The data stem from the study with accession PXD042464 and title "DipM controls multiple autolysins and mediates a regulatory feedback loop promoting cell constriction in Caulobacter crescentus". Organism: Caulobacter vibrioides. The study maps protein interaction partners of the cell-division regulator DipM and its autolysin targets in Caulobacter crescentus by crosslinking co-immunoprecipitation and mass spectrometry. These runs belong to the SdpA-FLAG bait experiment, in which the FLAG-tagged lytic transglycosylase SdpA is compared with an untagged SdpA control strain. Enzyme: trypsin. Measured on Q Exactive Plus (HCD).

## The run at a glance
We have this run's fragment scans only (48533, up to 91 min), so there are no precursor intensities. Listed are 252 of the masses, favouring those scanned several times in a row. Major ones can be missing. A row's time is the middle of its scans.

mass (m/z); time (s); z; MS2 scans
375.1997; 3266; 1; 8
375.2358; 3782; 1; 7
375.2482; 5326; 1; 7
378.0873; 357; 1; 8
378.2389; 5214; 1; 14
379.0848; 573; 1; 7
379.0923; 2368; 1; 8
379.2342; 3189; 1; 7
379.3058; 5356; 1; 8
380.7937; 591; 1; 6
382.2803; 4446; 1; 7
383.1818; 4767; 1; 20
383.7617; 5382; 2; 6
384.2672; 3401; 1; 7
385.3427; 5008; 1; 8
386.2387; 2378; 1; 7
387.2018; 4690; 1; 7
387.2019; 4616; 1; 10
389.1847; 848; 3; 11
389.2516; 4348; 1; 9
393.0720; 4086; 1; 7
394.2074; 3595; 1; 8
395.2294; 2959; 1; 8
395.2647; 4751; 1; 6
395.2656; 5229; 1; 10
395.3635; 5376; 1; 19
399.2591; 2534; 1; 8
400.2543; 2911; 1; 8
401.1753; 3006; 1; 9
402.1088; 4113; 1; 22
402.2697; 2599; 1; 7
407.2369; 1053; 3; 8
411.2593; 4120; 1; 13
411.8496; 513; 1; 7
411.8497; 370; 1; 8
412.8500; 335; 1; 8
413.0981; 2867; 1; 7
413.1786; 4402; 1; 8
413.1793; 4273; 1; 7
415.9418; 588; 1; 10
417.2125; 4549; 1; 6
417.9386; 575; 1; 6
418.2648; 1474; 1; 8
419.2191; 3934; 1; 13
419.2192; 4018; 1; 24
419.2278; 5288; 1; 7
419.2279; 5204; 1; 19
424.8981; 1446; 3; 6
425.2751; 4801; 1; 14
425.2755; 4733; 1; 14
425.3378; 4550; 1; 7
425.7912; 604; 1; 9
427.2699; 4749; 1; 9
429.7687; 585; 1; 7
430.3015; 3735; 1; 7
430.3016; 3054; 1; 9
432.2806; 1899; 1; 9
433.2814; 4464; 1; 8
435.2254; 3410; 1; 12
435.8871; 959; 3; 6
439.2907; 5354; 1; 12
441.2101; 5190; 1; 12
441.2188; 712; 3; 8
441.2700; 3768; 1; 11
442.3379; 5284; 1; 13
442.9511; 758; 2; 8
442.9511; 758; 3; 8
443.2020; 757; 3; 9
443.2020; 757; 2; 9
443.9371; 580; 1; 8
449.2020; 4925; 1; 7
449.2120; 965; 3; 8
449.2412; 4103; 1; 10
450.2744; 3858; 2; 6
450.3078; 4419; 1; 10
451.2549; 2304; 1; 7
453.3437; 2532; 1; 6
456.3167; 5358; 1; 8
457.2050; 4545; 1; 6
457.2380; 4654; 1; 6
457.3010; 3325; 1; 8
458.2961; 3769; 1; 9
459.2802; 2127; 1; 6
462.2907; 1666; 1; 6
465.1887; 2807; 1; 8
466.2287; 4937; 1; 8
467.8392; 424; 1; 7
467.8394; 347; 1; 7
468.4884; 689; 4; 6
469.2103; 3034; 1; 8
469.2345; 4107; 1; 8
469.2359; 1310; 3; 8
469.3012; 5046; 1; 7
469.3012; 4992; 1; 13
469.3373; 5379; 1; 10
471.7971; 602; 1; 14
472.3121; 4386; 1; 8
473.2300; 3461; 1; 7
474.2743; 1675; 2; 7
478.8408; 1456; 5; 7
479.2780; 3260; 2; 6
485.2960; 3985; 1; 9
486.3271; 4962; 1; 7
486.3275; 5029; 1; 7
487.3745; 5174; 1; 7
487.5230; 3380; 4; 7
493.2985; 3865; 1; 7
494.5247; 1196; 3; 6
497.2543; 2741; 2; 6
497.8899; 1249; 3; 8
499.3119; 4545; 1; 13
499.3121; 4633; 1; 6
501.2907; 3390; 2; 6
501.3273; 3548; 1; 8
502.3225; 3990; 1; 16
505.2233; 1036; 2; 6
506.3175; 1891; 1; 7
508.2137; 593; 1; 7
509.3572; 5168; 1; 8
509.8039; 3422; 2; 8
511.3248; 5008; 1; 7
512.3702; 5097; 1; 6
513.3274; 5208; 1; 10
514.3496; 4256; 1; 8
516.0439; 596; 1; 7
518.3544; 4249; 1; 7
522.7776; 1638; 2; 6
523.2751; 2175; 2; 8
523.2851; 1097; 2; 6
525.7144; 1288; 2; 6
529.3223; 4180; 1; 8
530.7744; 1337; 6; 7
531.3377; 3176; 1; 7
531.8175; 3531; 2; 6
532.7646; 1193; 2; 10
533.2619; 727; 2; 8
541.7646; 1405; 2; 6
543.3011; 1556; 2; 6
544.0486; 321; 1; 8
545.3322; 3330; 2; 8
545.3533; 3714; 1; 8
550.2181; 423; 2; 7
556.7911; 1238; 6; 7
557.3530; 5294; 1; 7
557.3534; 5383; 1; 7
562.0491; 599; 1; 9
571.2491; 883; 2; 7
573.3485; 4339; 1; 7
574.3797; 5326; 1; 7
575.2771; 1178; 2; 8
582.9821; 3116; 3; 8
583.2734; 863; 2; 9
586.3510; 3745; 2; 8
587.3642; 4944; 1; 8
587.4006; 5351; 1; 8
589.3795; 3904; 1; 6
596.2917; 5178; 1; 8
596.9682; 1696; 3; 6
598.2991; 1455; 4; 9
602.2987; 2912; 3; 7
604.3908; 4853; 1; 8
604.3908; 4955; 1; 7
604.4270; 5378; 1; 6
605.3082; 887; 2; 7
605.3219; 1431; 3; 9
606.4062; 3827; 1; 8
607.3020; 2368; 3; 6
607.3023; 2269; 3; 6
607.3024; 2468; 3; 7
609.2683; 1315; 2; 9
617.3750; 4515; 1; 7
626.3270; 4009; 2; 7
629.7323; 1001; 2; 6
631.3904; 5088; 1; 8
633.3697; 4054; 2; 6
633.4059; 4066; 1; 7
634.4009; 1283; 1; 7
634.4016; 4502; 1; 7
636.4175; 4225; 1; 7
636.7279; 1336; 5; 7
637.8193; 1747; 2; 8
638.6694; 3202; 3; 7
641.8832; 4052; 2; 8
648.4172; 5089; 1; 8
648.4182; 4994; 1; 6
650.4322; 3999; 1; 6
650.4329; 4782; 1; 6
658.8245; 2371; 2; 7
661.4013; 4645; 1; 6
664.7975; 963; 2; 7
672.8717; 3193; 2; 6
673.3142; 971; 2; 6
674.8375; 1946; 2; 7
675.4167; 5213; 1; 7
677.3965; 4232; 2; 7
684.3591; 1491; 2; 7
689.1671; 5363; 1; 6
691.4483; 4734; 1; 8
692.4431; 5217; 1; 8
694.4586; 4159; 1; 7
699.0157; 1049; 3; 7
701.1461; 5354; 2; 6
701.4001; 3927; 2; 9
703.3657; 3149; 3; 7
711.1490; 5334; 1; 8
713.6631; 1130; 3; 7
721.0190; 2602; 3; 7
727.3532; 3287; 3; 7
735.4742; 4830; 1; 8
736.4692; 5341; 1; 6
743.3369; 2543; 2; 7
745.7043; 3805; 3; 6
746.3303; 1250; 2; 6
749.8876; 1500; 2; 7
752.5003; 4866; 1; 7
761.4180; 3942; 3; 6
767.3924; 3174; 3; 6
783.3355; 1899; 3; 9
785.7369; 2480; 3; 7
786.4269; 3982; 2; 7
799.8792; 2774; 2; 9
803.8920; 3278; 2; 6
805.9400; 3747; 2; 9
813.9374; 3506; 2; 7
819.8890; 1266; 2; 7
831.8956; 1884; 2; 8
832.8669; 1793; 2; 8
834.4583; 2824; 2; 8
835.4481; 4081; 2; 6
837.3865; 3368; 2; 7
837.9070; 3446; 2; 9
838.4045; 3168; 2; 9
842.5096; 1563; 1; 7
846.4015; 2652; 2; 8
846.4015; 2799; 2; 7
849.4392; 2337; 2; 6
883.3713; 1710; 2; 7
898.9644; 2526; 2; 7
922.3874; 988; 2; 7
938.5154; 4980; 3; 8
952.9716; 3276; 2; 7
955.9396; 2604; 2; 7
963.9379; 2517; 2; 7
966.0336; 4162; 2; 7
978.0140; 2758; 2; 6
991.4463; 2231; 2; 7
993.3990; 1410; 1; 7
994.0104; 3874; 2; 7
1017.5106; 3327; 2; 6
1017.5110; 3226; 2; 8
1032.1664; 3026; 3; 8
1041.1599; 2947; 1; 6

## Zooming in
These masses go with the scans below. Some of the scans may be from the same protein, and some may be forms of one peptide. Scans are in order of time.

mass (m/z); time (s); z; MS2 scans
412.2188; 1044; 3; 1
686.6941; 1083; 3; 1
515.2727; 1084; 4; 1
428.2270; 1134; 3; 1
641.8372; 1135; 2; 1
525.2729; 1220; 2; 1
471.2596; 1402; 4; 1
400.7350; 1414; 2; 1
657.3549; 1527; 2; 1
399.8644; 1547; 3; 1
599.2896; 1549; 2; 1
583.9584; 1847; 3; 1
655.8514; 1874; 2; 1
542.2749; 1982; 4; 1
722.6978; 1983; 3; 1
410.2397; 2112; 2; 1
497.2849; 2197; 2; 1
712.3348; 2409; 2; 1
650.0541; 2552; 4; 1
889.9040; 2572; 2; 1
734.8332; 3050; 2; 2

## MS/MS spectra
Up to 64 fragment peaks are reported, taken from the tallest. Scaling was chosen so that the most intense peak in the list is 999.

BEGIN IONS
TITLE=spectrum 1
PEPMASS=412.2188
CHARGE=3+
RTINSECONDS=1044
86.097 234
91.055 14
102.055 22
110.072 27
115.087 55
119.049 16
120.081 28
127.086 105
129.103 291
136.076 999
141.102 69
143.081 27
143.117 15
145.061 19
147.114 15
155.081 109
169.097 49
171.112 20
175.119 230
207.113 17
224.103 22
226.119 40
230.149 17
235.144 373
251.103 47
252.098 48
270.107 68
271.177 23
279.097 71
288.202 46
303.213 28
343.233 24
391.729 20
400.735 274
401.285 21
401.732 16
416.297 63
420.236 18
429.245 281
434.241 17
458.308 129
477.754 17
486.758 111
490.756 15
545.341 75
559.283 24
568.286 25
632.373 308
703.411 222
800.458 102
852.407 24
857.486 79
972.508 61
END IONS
Suggested sequence: VYDGPASELKR
ID confidence: high
Source protein: Phosphonates import ATP-binding protein PhnC (phnC, Q9AB70)
Peak labels:
  86.097 immonium L/I
  102.055 immonium E
  127.086 internal-GP-28
  136.076 immonium Y
  141.102 internal-PA-28
  155.081 internal-GP
  169.097 internal-PA
  175.119 y1
  226.119 internal-GPA
  235.144 a2
  251.103 internal-YD-28
  270.107 internal-DGP
  279.097 internal-YD
  303.213 y2
  391.729 y7-18^2+
  400.735 y7^2+
  416.297 y3
  420.236 y8-18^2+
  429.245 y8^2+
  477.754 y9-18^2+
  486.758 y9^2+
  545.341 y4
  559.283 y10-18^2+
  568.286 y10^2+
  632.373 y5
  703.411 y6
  800.458 y7
  857.486 y8
  972.508 y9

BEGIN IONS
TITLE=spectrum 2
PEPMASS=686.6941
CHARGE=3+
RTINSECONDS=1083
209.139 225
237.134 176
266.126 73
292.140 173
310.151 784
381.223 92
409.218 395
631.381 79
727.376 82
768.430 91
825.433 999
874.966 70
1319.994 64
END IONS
Suggested sequence: ATHVPVGEDQKQHLELTR
ID confidence: fairly high
Source protein: Tryptophan--tRNA ligase (trpS, Q9AC05)
Peak labels:
  209.139 internal-HV-28
  237.134 internal-HV
  266.126 internal-QH
  292.140 b3-18
  310.151 b3
  381.223 a4
  409.218 b4
  631.381 y5
  727.376 y12^2+
  768.430 y6
  825.433 y14^2+
  874.966 y15^2+

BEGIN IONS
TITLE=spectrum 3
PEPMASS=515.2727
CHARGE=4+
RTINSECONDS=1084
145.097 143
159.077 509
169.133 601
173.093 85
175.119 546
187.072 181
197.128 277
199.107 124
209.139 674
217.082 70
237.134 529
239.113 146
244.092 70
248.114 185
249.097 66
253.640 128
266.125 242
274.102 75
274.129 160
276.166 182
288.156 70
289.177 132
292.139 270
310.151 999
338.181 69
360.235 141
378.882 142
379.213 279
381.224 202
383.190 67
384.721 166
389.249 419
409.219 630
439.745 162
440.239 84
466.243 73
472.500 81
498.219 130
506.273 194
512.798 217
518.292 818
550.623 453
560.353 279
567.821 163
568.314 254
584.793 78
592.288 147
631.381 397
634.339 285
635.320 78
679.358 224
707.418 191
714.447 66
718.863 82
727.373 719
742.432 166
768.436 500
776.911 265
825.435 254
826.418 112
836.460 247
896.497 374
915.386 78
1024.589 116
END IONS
Same neutral mass as scan 2, at another charge and at about the same time. Recurring here: scan 2's b3, b4, y5, y6, y12^2+ and y14^2+.
Suggested sequence: ATHVPVGEDQKQHLELTR
ID confidence: high
Source protein: Tryptophan--tRNA ligase (trpS, Q9AC05)
Peak labels:
  145.097 a2
  169.133 internal-VP-28
  173.093 b2
  175.119 y1
  187.072 internal-GE
  197.128 internal-VP
  209.139 internal-HV-28
  237.134 internal-HV
  239.113 internal-TH
  244.092 internal-DQ
  253.640 b5^2+
  266.125 internal-QH
  276.166 y2
  292.139 b3-18
  310.151 b3
  338.181 internal-THV
  381.224 a4
  383.190 internal-PVGE
  384.721 y6^2+
  389.249 y3
  409.219 b4
  439.745 y7-18^2+
  440.239 y7-17^2+
  466.243 y11^3+
  498.219 internal-PVGED
  506.273 b5
  512.798 y8^2+
  518.292 y4
  550.623 y14^3+
  567.821 y9-18^2+
  568.314 y9-17^2+
  631.381 y5
  634.339 y10^2+
  718.863 y12-17^2+
  727.373 y12^2+
  768.436 y6
  776.911 y13^2+
  825.435 y14^2+
  826.418 b15-18^2+
  896.497 y7
  1024.589 y8
Looks chimeric with: SADTANM[Oxidation]EFTVGKR (3+, m/z 514.91): b2 159.077, b3 274.102, y3 360.235, y5 560.353, y6 707.418, y7 836.460

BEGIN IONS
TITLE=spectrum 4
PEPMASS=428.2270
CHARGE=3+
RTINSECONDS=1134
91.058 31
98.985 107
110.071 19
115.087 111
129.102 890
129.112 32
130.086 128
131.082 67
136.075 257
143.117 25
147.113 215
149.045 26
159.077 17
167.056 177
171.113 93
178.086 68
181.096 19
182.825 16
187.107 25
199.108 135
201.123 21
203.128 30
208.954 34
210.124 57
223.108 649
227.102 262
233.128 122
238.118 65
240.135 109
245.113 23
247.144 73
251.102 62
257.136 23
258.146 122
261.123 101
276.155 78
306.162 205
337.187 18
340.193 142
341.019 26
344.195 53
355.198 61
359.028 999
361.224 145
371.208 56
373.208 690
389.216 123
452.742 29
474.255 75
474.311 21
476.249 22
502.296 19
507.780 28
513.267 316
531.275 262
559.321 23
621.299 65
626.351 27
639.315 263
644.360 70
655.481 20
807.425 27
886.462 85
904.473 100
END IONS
Suggested sequence: SYKPYLGTPEK
ID confidence: high
Source protein: Uncharacterized protein (CCNA_01929, A0A0H3C938)
Peak labels:
  129.102 y1-18
  130.086 y1-17
  131.082 internal-GT-28
  136.075 immonium Y
  143.117 internal-LG-28
  147.113 y1
  159.077 internal-GT
  171.113 internal-LG
  181.096 b3-18^2+
  187.107 y3^2+
  199.108 internal-TP
  223.108 a2
  227.102 internal-PE
  233.128 internal-PY-28
  251.102 b2
  257.136 y5-18^2+
  258.146 y2-18
  261.123 internal-PY
  276.155 y2
  355.198 y3-18
  373.208 y3
  389.216 internal-YKP
  452.742 y8^2+
  474.255 y4
  476.249 b4
  507.780 y9-18^2+
  513.267 y5-18
  531.275 y5
  621.299 b5-18
  626.351 y6-18
  639.315 b5
  644.360 y6
  807.425 y7
  886.462 y8-18
  904.473 y8

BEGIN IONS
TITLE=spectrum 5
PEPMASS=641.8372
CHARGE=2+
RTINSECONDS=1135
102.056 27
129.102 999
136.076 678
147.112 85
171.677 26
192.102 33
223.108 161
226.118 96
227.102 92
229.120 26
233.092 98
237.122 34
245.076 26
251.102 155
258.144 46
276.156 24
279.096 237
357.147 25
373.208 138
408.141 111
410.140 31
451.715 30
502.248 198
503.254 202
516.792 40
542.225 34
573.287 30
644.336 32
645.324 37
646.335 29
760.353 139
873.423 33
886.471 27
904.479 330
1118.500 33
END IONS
The same neutral mass as scan 4, at another charge and at about the same time. Shared peaks include scan 4's b2, y1, y2, y3 and y8.
Suggested sequence: SYKPYLGTPEK
ID confidence: high
Source protein: Uncharacterized protein (CCNA_01929, A0A0H3C938)
Peak labels:
  102.056 immonium E
  129.102 y1-18
  136.076 immonium Y
  147.112 y1
  223.108 a2
  227.102 internal-PE
  233.092 b2-18
  251.102 b2
  258.144 y2-18
  276.156 y2
  373.208 y3
  516.792 y9^2+
  886.471 y8-18
  904.479 y8

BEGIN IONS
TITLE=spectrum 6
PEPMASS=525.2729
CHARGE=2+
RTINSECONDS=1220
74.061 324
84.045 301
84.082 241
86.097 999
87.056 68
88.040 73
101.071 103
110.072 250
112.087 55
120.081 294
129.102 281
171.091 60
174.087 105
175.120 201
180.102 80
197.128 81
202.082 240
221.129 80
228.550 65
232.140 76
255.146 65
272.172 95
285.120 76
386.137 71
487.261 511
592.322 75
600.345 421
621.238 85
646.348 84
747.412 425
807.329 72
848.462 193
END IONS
Suggested sequence: NSTFISQPR
ID confidence: high
Source protein: M61 glycyl aminopeptidase (CCNA_02622, A0A0H3CCL1)
Peak labels:
  74.061 immonium T
  84.045 immonium Q-17
  86.097 immonium L/I
  87.056 a1
  101.071 immonium Q
  112.087 immonium R-17
  120.081 immonium F
  174.087 a2
  175.120 y1
  202.082 b2
  255.146 y2-17
  272.172 y2
  285.120 b3-18
  487.261 y4
  600.345 y5
  747.412 y6
  848.462 y7

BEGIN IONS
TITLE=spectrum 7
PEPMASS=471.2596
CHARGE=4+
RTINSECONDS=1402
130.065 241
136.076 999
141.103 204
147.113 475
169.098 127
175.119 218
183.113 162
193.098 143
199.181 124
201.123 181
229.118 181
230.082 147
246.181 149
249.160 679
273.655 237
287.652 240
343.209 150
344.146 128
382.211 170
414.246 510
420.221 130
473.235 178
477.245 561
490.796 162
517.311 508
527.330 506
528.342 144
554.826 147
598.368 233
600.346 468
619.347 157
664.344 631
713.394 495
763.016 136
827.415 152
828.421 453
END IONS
Suggested sequence: GKGYAPAEGAADKLHAVVK
ID confidence: fairly high
Source protein: 1-deoxy-D-xylulose-5-phosphate synthase (dxs, B8GXC4)
Peak labels:
  136.076 immonium Y
  147.113 y1
  169.098 b2-17
  246.181 y2
  287.652 b6^2+
  420.221 internal-KGYA
  477.245 b5
  490.796 y9^2+
  517.311 y10-18^2+
  554.826 y11^2+
  619.347 y12^2+

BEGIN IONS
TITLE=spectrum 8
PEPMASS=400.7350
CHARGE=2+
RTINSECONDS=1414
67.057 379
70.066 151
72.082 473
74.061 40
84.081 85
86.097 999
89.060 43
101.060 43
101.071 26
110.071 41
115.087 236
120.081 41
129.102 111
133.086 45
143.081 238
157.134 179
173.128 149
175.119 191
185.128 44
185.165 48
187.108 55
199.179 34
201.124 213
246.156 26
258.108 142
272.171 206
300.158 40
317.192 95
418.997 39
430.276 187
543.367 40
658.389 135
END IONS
Suggested sequence: AADLLAAR
ID confidence: high
Source protein: 1-deoxy-D-xylulose-5-phosphate synthase (dxs, B8GXC4)
Peak labels:
  86.097 immonium L/I
  115.087 a2
  143.081 b2
  157.134 internal-LA-28
  175.119 y1
  185.128 internal-LA
  246.156 y2
  258.108 b3
  300.158 internal-ADL
  317.192 y3
  430.276 y4
  543.367 y5
  658.389 y6

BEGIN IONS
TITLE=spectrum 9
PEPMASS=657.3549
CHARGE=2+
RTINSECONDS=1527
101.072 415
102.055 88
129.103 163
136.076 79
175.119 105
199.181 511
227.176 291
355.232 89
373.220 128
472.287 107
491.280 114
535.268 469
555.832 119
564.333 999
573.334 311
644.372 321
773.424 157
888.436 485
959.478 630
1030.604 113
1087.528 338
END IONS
Suggested sequence: LLQADEATVTPR
ID confidence: high
Source protein: Bleomycin resistance protein (CCNA_02988, A0A0H3CC16)
Peak labels:
  101.072 immonium Q
  102.055 immonium E
  175.119 y1
  199.181 a2
  227.176 b2
  355.232 b3
  373.220 y3
  472.287 y4
  535.268 y10-18^2+
  573.334 y5
  644.372 y6
  773.424 y7
  888.436 y8
  959.478 y9
  1087.528 y10

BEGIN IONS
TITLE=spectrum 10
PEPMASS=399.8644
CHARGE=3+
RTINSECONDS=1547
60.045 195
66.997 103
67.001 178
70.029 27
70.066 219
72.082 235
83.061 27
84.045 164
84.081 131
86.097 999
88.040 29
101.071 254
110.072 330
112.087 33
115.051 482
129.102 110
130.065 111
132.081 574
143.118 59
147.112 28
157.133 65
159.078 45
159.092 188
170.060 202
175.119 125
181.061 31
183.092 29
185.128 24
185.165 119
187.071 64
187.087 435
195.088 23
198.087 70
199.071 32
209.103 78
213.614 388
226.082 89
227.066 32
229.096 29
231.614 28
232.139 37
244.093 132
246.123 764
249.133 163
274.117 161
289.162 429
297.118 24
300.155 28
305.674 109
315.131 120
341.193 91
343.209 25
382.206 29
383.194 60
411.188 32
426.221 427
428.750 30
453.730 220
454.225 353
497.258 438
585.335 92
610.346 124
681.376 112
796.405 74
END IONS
Suggested sequence: SWQDALAHGGR
ID confidence: high
Source protein: Protein-L-isoaspartate O-methyltransferase (CCNA_01378, A0A0H3C774)
Peak labels:
  60.045 a1
  84.045 immonium Q-17
  86.097 immonium L/I
  88.040 immonium D
  101.071 immonium Q
  110.072 immonium H
  112.087 immonium R-17
  115.051 internal-GG
  157.133 internal-AL-28
  159.078 internal-DA-28
  159.092 immonium W
  175.119 y1
  185.128 internal-AL
  187.071 internal-DA
  195.088 internal-HG
  209.103 internal-AH
  213.614 y4^2+
  232.139 y2
  244.093 internal-QD
  246.123 a2
  249.133 y5^2+
  274.117 b2
  289.162 y3
  300.155 internal-DAL
  305.674 y6^2+
  315.131 internal-QDA
  341.193 y7^2+
  426.221 y4
  453.730 y9-18^2+
  454.225 y9-17^2+
  497.258 y5
  610.346 y6
  681.376 y7
  796.405 y8

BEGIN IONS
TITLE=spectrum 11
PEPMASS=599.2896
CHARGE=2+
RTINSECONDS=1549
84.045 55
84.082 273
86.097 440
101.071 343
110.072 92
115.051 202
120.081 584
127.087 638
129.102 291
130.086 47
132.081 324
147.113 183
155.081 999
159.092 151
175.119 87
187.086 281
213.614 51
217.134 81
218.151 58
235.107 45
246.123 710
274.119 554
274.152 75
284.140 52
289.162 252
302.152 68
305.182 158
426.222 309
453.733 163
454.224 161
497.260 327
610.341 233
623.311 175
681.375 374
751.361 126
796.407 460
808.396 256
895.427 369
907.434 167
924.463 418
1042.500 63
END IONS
The same neutral mass as scan 10, in a different charge state and at about the same time. The peaks in common include that scan's b2, y1, y3, y4, y5, y6, y7 and y8.
Suggested sequence: SWQDALAHGGR
ID confidence: high
Source protein: Protein-L-isoaspartate O-methyltransferase (CCNA_01378, A0A0H3C774)
Peak labels:
  84.045 immonium Q-17
  86.097 immonium L/I
  101.071 immonium Q
  110.072 immonium H
  115.051 internal-GG
  159.092 immonium W
  175.119 y1
  246.123 a2
  274.119 b2
  289.162 y3
  426.222 y4
  453.733 y9-18^2+
  454.224 y9-17^2+
  497.260 y5
  610.341 y6
  681.375 y7
  796.407 y8
  907.434 y9-17
  924.463 y9
Looks chimeric with: GPFSGGAGGGFSAK (2+, m/z 598.79): y1 147.113, b2 155.081, y2 218.151, b3 302.152, y3 305.182, y7 623.311, y10 808.396, y11 895.427, y12 1042.500

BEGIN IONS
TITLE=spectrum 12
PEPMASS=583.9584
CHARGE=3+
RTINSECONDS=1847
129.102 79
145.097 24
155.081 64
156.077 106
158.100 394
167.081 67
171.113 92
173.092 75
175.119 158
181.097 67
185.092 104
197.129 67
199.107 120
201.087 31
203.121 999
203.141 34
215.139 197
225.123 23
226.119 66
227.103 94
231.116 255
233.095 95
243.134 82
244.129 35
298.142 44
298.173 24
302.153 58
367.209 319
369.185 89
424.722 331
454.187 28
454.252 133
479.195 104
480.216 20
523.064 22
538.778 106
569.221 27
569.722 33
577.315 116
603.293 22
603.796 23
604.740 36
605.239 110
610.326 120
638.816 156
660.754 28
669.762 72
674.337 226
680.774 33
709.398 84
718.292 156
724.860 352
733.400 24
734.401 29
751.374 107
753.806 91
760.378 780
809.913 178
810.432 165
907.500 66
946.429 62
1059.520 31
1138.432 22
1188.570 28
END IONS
Suggested sequence: MVATAAEIDDRPSAFR
ID confidence: high
Source protein: 1-deoxy-D-xylulose-5-phosphate synthase (dxs, B8GXC4)
Peak labels:
  145.097 internal-AT-28
  155.081 internal-AT-18
  167.081 internal-PS-18
  171.113 internal-VA
  173.092 internal-AT
  175.119 y1
  185.092 internal-PS
  201.087 internal-AE
  203.121 a2
  215.139 internal-EI-28
  225.123 internal-EI-18
  226.119 internal-ATA-18
  231.116 b2
  243.134 internal-EI
  244.129 internal-ATA
  302.153 b3
  367.209 y6^2+
  424.722 y7^2+
  538.778 y9^2+
  577.315 y5
  603.293 y10^2+
  603.796 y10^2+ M+1
  638.816 y11^2+
  674.337 y12^2+
  724.860 y13^2+
  751.374 y14-18^2+
  760.378 y14^2+
  809.913 y15^2+
  946.429 y8-17
  1059.520 y9-17
  1188.570 y10-17

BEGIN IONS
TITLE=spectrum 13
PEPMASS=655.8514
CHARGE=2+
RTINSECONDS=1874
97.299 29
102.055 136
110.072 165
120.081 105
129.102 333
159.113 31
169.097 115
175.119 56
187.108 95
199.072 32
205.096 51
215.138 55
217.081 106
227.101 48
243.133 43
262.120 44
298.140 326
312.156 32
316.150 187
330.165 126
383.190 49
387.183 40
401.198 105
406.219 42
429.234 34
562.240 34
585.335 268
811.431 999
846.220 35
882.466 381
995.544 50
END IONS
Suggested sequence: VSEIAPEPEALR
ID confidence: high
Source protein: ATP-grasp domain protein (CCNA_03848, A0A0H3CDC5)
Peak labels:
  102.055 immonium E
  159.113 a2
  169.097 b2-18
  175.119 y1
  187.108 b2
  199.072 internal-SE-18
  215.138 internal-EI-28
  217.081 internal-SE
  227.101 internal-PE
  243.133 internal-EI
  298.140 b3-18
  312.156 internal-SEI-18
  316.150 b3
  330.165 internal-SEI
  406.219 y7^2+
  429.234 b4
  585.335 y5
  811.431 y7
  882.466 y8
  995.544 y9

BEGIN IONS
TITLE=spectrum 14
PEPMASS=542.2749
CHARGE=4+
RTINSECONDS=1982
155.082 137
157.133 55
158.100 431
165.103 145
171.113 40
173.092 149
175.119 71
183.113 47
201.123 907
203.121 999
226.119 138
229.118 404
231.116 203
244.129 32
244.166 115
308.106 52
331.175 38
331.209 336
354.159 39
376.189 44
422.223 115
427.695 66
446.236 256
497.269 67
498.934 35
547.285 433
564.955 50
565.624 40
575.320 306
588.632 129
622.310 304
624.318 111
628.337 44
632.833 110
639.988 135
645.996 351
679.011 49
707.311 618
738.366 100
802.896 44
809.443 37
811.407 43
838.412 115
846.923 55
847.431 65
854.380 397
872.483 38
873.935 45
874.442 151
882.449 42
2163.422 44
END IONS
Compared with scan 12, this peptide measures about 416.22 Da heavier. Recurring here: that scan's b2 and y1. Moved by the same mass, divided by the ion's charge: that scan's y6^2+ to 575.320 (y9^2+ here), y7^2+ to 632.833 (y10^2+ here), y10^2+ to 811.407 (y13^2+ here), y11^2+ to 846.923 (y14^2+ here), y12^2+ to 882.449 (y15^2+ here).
Suggested sequence: MVATAAEIDDRPSAFRYPR
ID confidence: high
Source protein: 1-deoxy-D-xylulose-5-phosphate synthase (dxs, B8GXC4)
Peak labels:
  175.119 y1
  203.121 a2
  226.119 internal-ATA-18
  231.116 b2
  244.129 internal-ATA
  422.223 y10^3+
  497.269 y8^2+
  564.955 y14^3+
  575.320 y9^2+
  588.632 y15^3+
  622.310 y16^3+
  624.318 y10-17^2+
  632.833 y10^2+
  645.996 y17^3+
  679.011 y18^3+
  738.366 y12-17^2+
  802.896 y13-17^2+
  809.443 y6
  811.407 y13^2+
  838.412 y14-17^2+
  846.923 y14^2+
  847.431 y14^2+ M+1
  873.935 y15-17^2+
  882.449 y15^2+

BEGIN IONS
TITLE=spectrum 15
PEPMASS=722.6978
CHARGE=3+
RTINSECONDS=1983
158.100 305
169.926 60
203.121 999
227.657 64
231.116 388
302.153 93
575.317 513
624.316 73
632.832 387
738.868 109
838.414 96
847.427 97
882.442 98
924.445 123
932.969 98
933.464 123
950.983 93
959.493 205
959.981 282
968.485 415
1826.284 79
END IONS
The same neutral mass as scan 14, at another charge and at about the same time. Shared peaks include scan 14's b2, y9^2+, y10^2+ and y15^2+.
Suggested sequence: MVATAAEIDDRPSAFRYPR
ID confidence: fairly high
Source protein: 1-deoxy-D-xylulose-5-phosphate synthase (dxs, B8GXC4)
Peak labels:
  203.121 a2
  231.116 b2
  302.153 b3
  575.317 y9^2+
  624.316 y10-17^2+
  632.832 y10^2+
  838.414 y14-17^2+
  882.442 y15^2+
  932.969 y16^2+
  933.464 y16^2+ M+1
  959.981 y17-17^2+
  968.485 y17^2+

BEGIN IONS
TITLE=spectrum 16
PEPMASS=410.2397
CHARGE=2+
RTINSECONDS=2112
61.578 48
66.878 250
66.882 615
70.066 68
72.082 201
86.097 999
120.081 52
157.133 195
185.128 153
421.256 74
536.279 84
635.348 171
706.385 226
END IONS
Suggested sequence: IAVDFVR
ID confidence: high
Source protein: DUF885 domain-containing protein (CCNA_03382, A0A0H3CCY9)
Peak labels:
  72.082 immonium V
  86.097 immonium L/I
  120.081 immonium F
  157.133 a2
  185.128 b2
  421.256 y3
  536.279 y4
  635.348 y5
  706.385 y6

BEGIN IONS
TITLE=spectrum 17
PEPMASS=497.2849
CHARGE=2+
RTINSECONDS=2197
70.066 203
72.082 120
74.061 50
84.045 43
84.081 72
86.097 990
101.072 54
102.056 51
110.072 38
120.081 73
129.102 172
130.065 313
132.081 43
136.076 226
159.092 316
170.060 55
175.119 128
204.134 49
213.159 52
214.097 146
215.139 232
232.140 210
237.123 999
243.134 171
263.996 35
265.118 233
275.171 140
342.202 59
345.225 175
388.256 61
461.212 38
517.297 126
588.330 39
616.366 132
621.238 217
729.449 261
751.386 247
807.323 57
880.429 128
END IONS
Suggested sequence: TYLVELAGK
ID confidence: high
Source protein: ATP-grasp domain protein (CCNA_03848, A0A0H3CDC5)
Peak labels:
  72.082 immonium V
  74.061 a1
  84.045 immonium E-18
  84.081 immonium K-17
  86.097 immonium L/I
  102.056 immonium E
  129.102 y1-18
  136.076 immonium Y
  204.134 y2
  213.159 internal-LV
  215.139 internal-EL-28
  237.123 a2
  243.134 internal-EL
  265.118 b2
  275.171 y3
  342.202 internal-LVE
  388.256 y4
  517.297 y5
  616.366 y6
  729.449 y7

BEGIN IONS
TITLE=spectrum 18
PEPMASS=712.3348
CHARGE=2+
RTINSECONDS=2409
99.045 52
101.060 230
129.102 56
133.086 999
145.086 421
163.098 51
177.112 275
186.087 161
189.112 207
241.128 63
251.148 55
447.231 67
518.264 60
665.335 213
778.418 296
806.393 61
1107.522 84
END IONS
Suggested sequence: AGGMDDVIFAGSGAR
ID confidence: fairly high
Source protein: Chromosome partition protein Smc (smc, B8GZ28)
Peak labels:
  186.087 b3
  447.231 y5
  518.264 y6
  665.335 y7
  778.418 y8
  1107.522 y11

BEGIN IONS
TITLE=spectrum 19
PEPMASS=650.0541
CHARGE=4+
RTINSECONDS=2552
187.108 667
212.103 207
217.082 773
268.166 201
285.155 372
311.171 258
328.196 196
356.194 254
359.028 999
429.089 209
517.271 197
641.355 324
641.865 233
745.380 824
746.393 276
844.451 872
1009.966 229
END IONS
Suggested sequence: no confident match

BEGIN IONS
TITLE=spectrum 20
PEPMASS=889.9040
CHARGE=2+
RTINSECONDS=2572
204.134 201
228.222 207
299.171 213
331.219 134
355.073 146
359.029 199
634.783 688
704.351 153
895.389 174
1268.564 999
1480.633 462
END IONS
Suggested sequence: LGQPDPEFEAC[Carbamidomethyl]SPFGK
ID confidence: fairly high
Source protein: Glutathione S-transferase (CCNA_02167, A0A0H3C9Q2)
Peak labels:
  204.134 y2
  299.171 b3
  634.783 y11^2+
  895.389 y8
  1268.564 y11
  1480.633 y13

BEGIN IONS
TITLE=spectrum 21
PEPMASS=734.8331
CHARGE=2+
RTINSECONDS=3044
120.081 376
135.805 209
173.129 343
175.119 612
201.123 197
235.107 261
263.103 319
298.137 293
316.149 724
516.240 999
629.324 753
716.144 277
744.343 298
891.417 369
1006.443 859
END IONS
Suggested sequence: LSDFDFDLPEDR
ID confidence: high
Source protein: S-adenosylmethionine:tRNA ribosyltransferase-isomerase (queA, B8GVF3)
Peak labels:
  120.081 immonium F
  173.129 a2
  175.119 y1
  201.123 b2
  235.107 internal-DF-28
  263.103 internal-DF
  298.137 b3-18
  316.149 b3
  516.240 y4
  629.324 y5
  744.343 y6
  891.417 y7
  1006.443 y8

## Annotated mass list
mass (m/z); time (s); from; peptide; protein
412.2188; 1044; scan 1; VYDGPASELKR; phnC
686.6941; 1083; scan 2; ATHVPVGEDQKQHLELTR; trpS
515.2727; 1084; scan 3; ATHVPVGEDQKQHLELTR; trpS
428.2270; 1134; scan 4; SYKPYLGTPEK; Uncharacterized protein (A0A0H3C938)
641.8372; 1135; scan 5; SYKPYLGTPEK; Uncharacterized protein (A0A0H3C938)
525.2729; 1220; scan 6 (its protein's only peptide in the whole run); NSTFISQPR; M61 glycyl aminopeptidase (A0A0H3CCL1) (rests on one peptide)
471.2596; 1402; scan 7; GKGYAPAEGAADKLHAVVK; dxs
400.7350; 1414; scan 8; AADLLAAR; dxs
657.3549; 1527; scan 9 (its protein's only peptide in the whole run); LLQADEATVTPR; Bleomycin resistance protein (A0A0H3CC16) (rests on one peptide)
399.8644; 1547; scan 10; SWQDALAHGGR; Protein-L-isoaspartate O-methyltransferase (A0A0H3C774)
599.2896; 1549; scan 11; SWQDALAHGGR; Protein-L-isoaspartate O-methyltransferase (A0A0H3C774)
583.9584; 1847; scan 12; MVATAAEIDDRPSAFR; dxs
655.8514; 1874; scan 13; VSEIAPEPEALR; ATP-grasp domain protein (A0A0H3CDC5)
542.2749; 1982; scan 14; MVATAAEIDDRPSAFRYPR; dxs
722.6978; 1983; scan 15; MVATAAEIDDRPSAFRYPR; dxs
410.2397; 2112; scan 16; IAVDFVR; DUF885 domain-containing protein (A0A0H3CCY9)
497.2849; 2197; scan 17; TYLVELAGK; ATP-grasp domain protein (A0A0H3CDC5)
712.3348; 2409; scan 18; AGGMDDVIFAGSGAR; smc
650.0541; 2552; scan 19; unknown; -
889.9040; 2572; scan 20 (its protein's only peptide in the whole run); LGQPDPEFEAC[Carbamidomethyl]SPFGK; Glutathione S-transferase (A0A0H3C9Q2) (rests on one peptide)
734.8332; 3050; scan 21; LSDFDFDLPEDR; queA

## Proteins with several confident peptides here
- Scans 7, 8, 12, 14 and 15: 4 peptides of 1-deoxy-D-xylulose-5-phosphate synthase (dxs, B8GXC4). These scans cover residues 284-302, 459-477 and 521-528 of its 640 residues.
- Scans 13 and 17: 2 peptides of ATP-grasp domain protein (CCNA_03848, A0A0H3CDC5). These scans cover residues 98-106 and 213-224 of its 285 residues.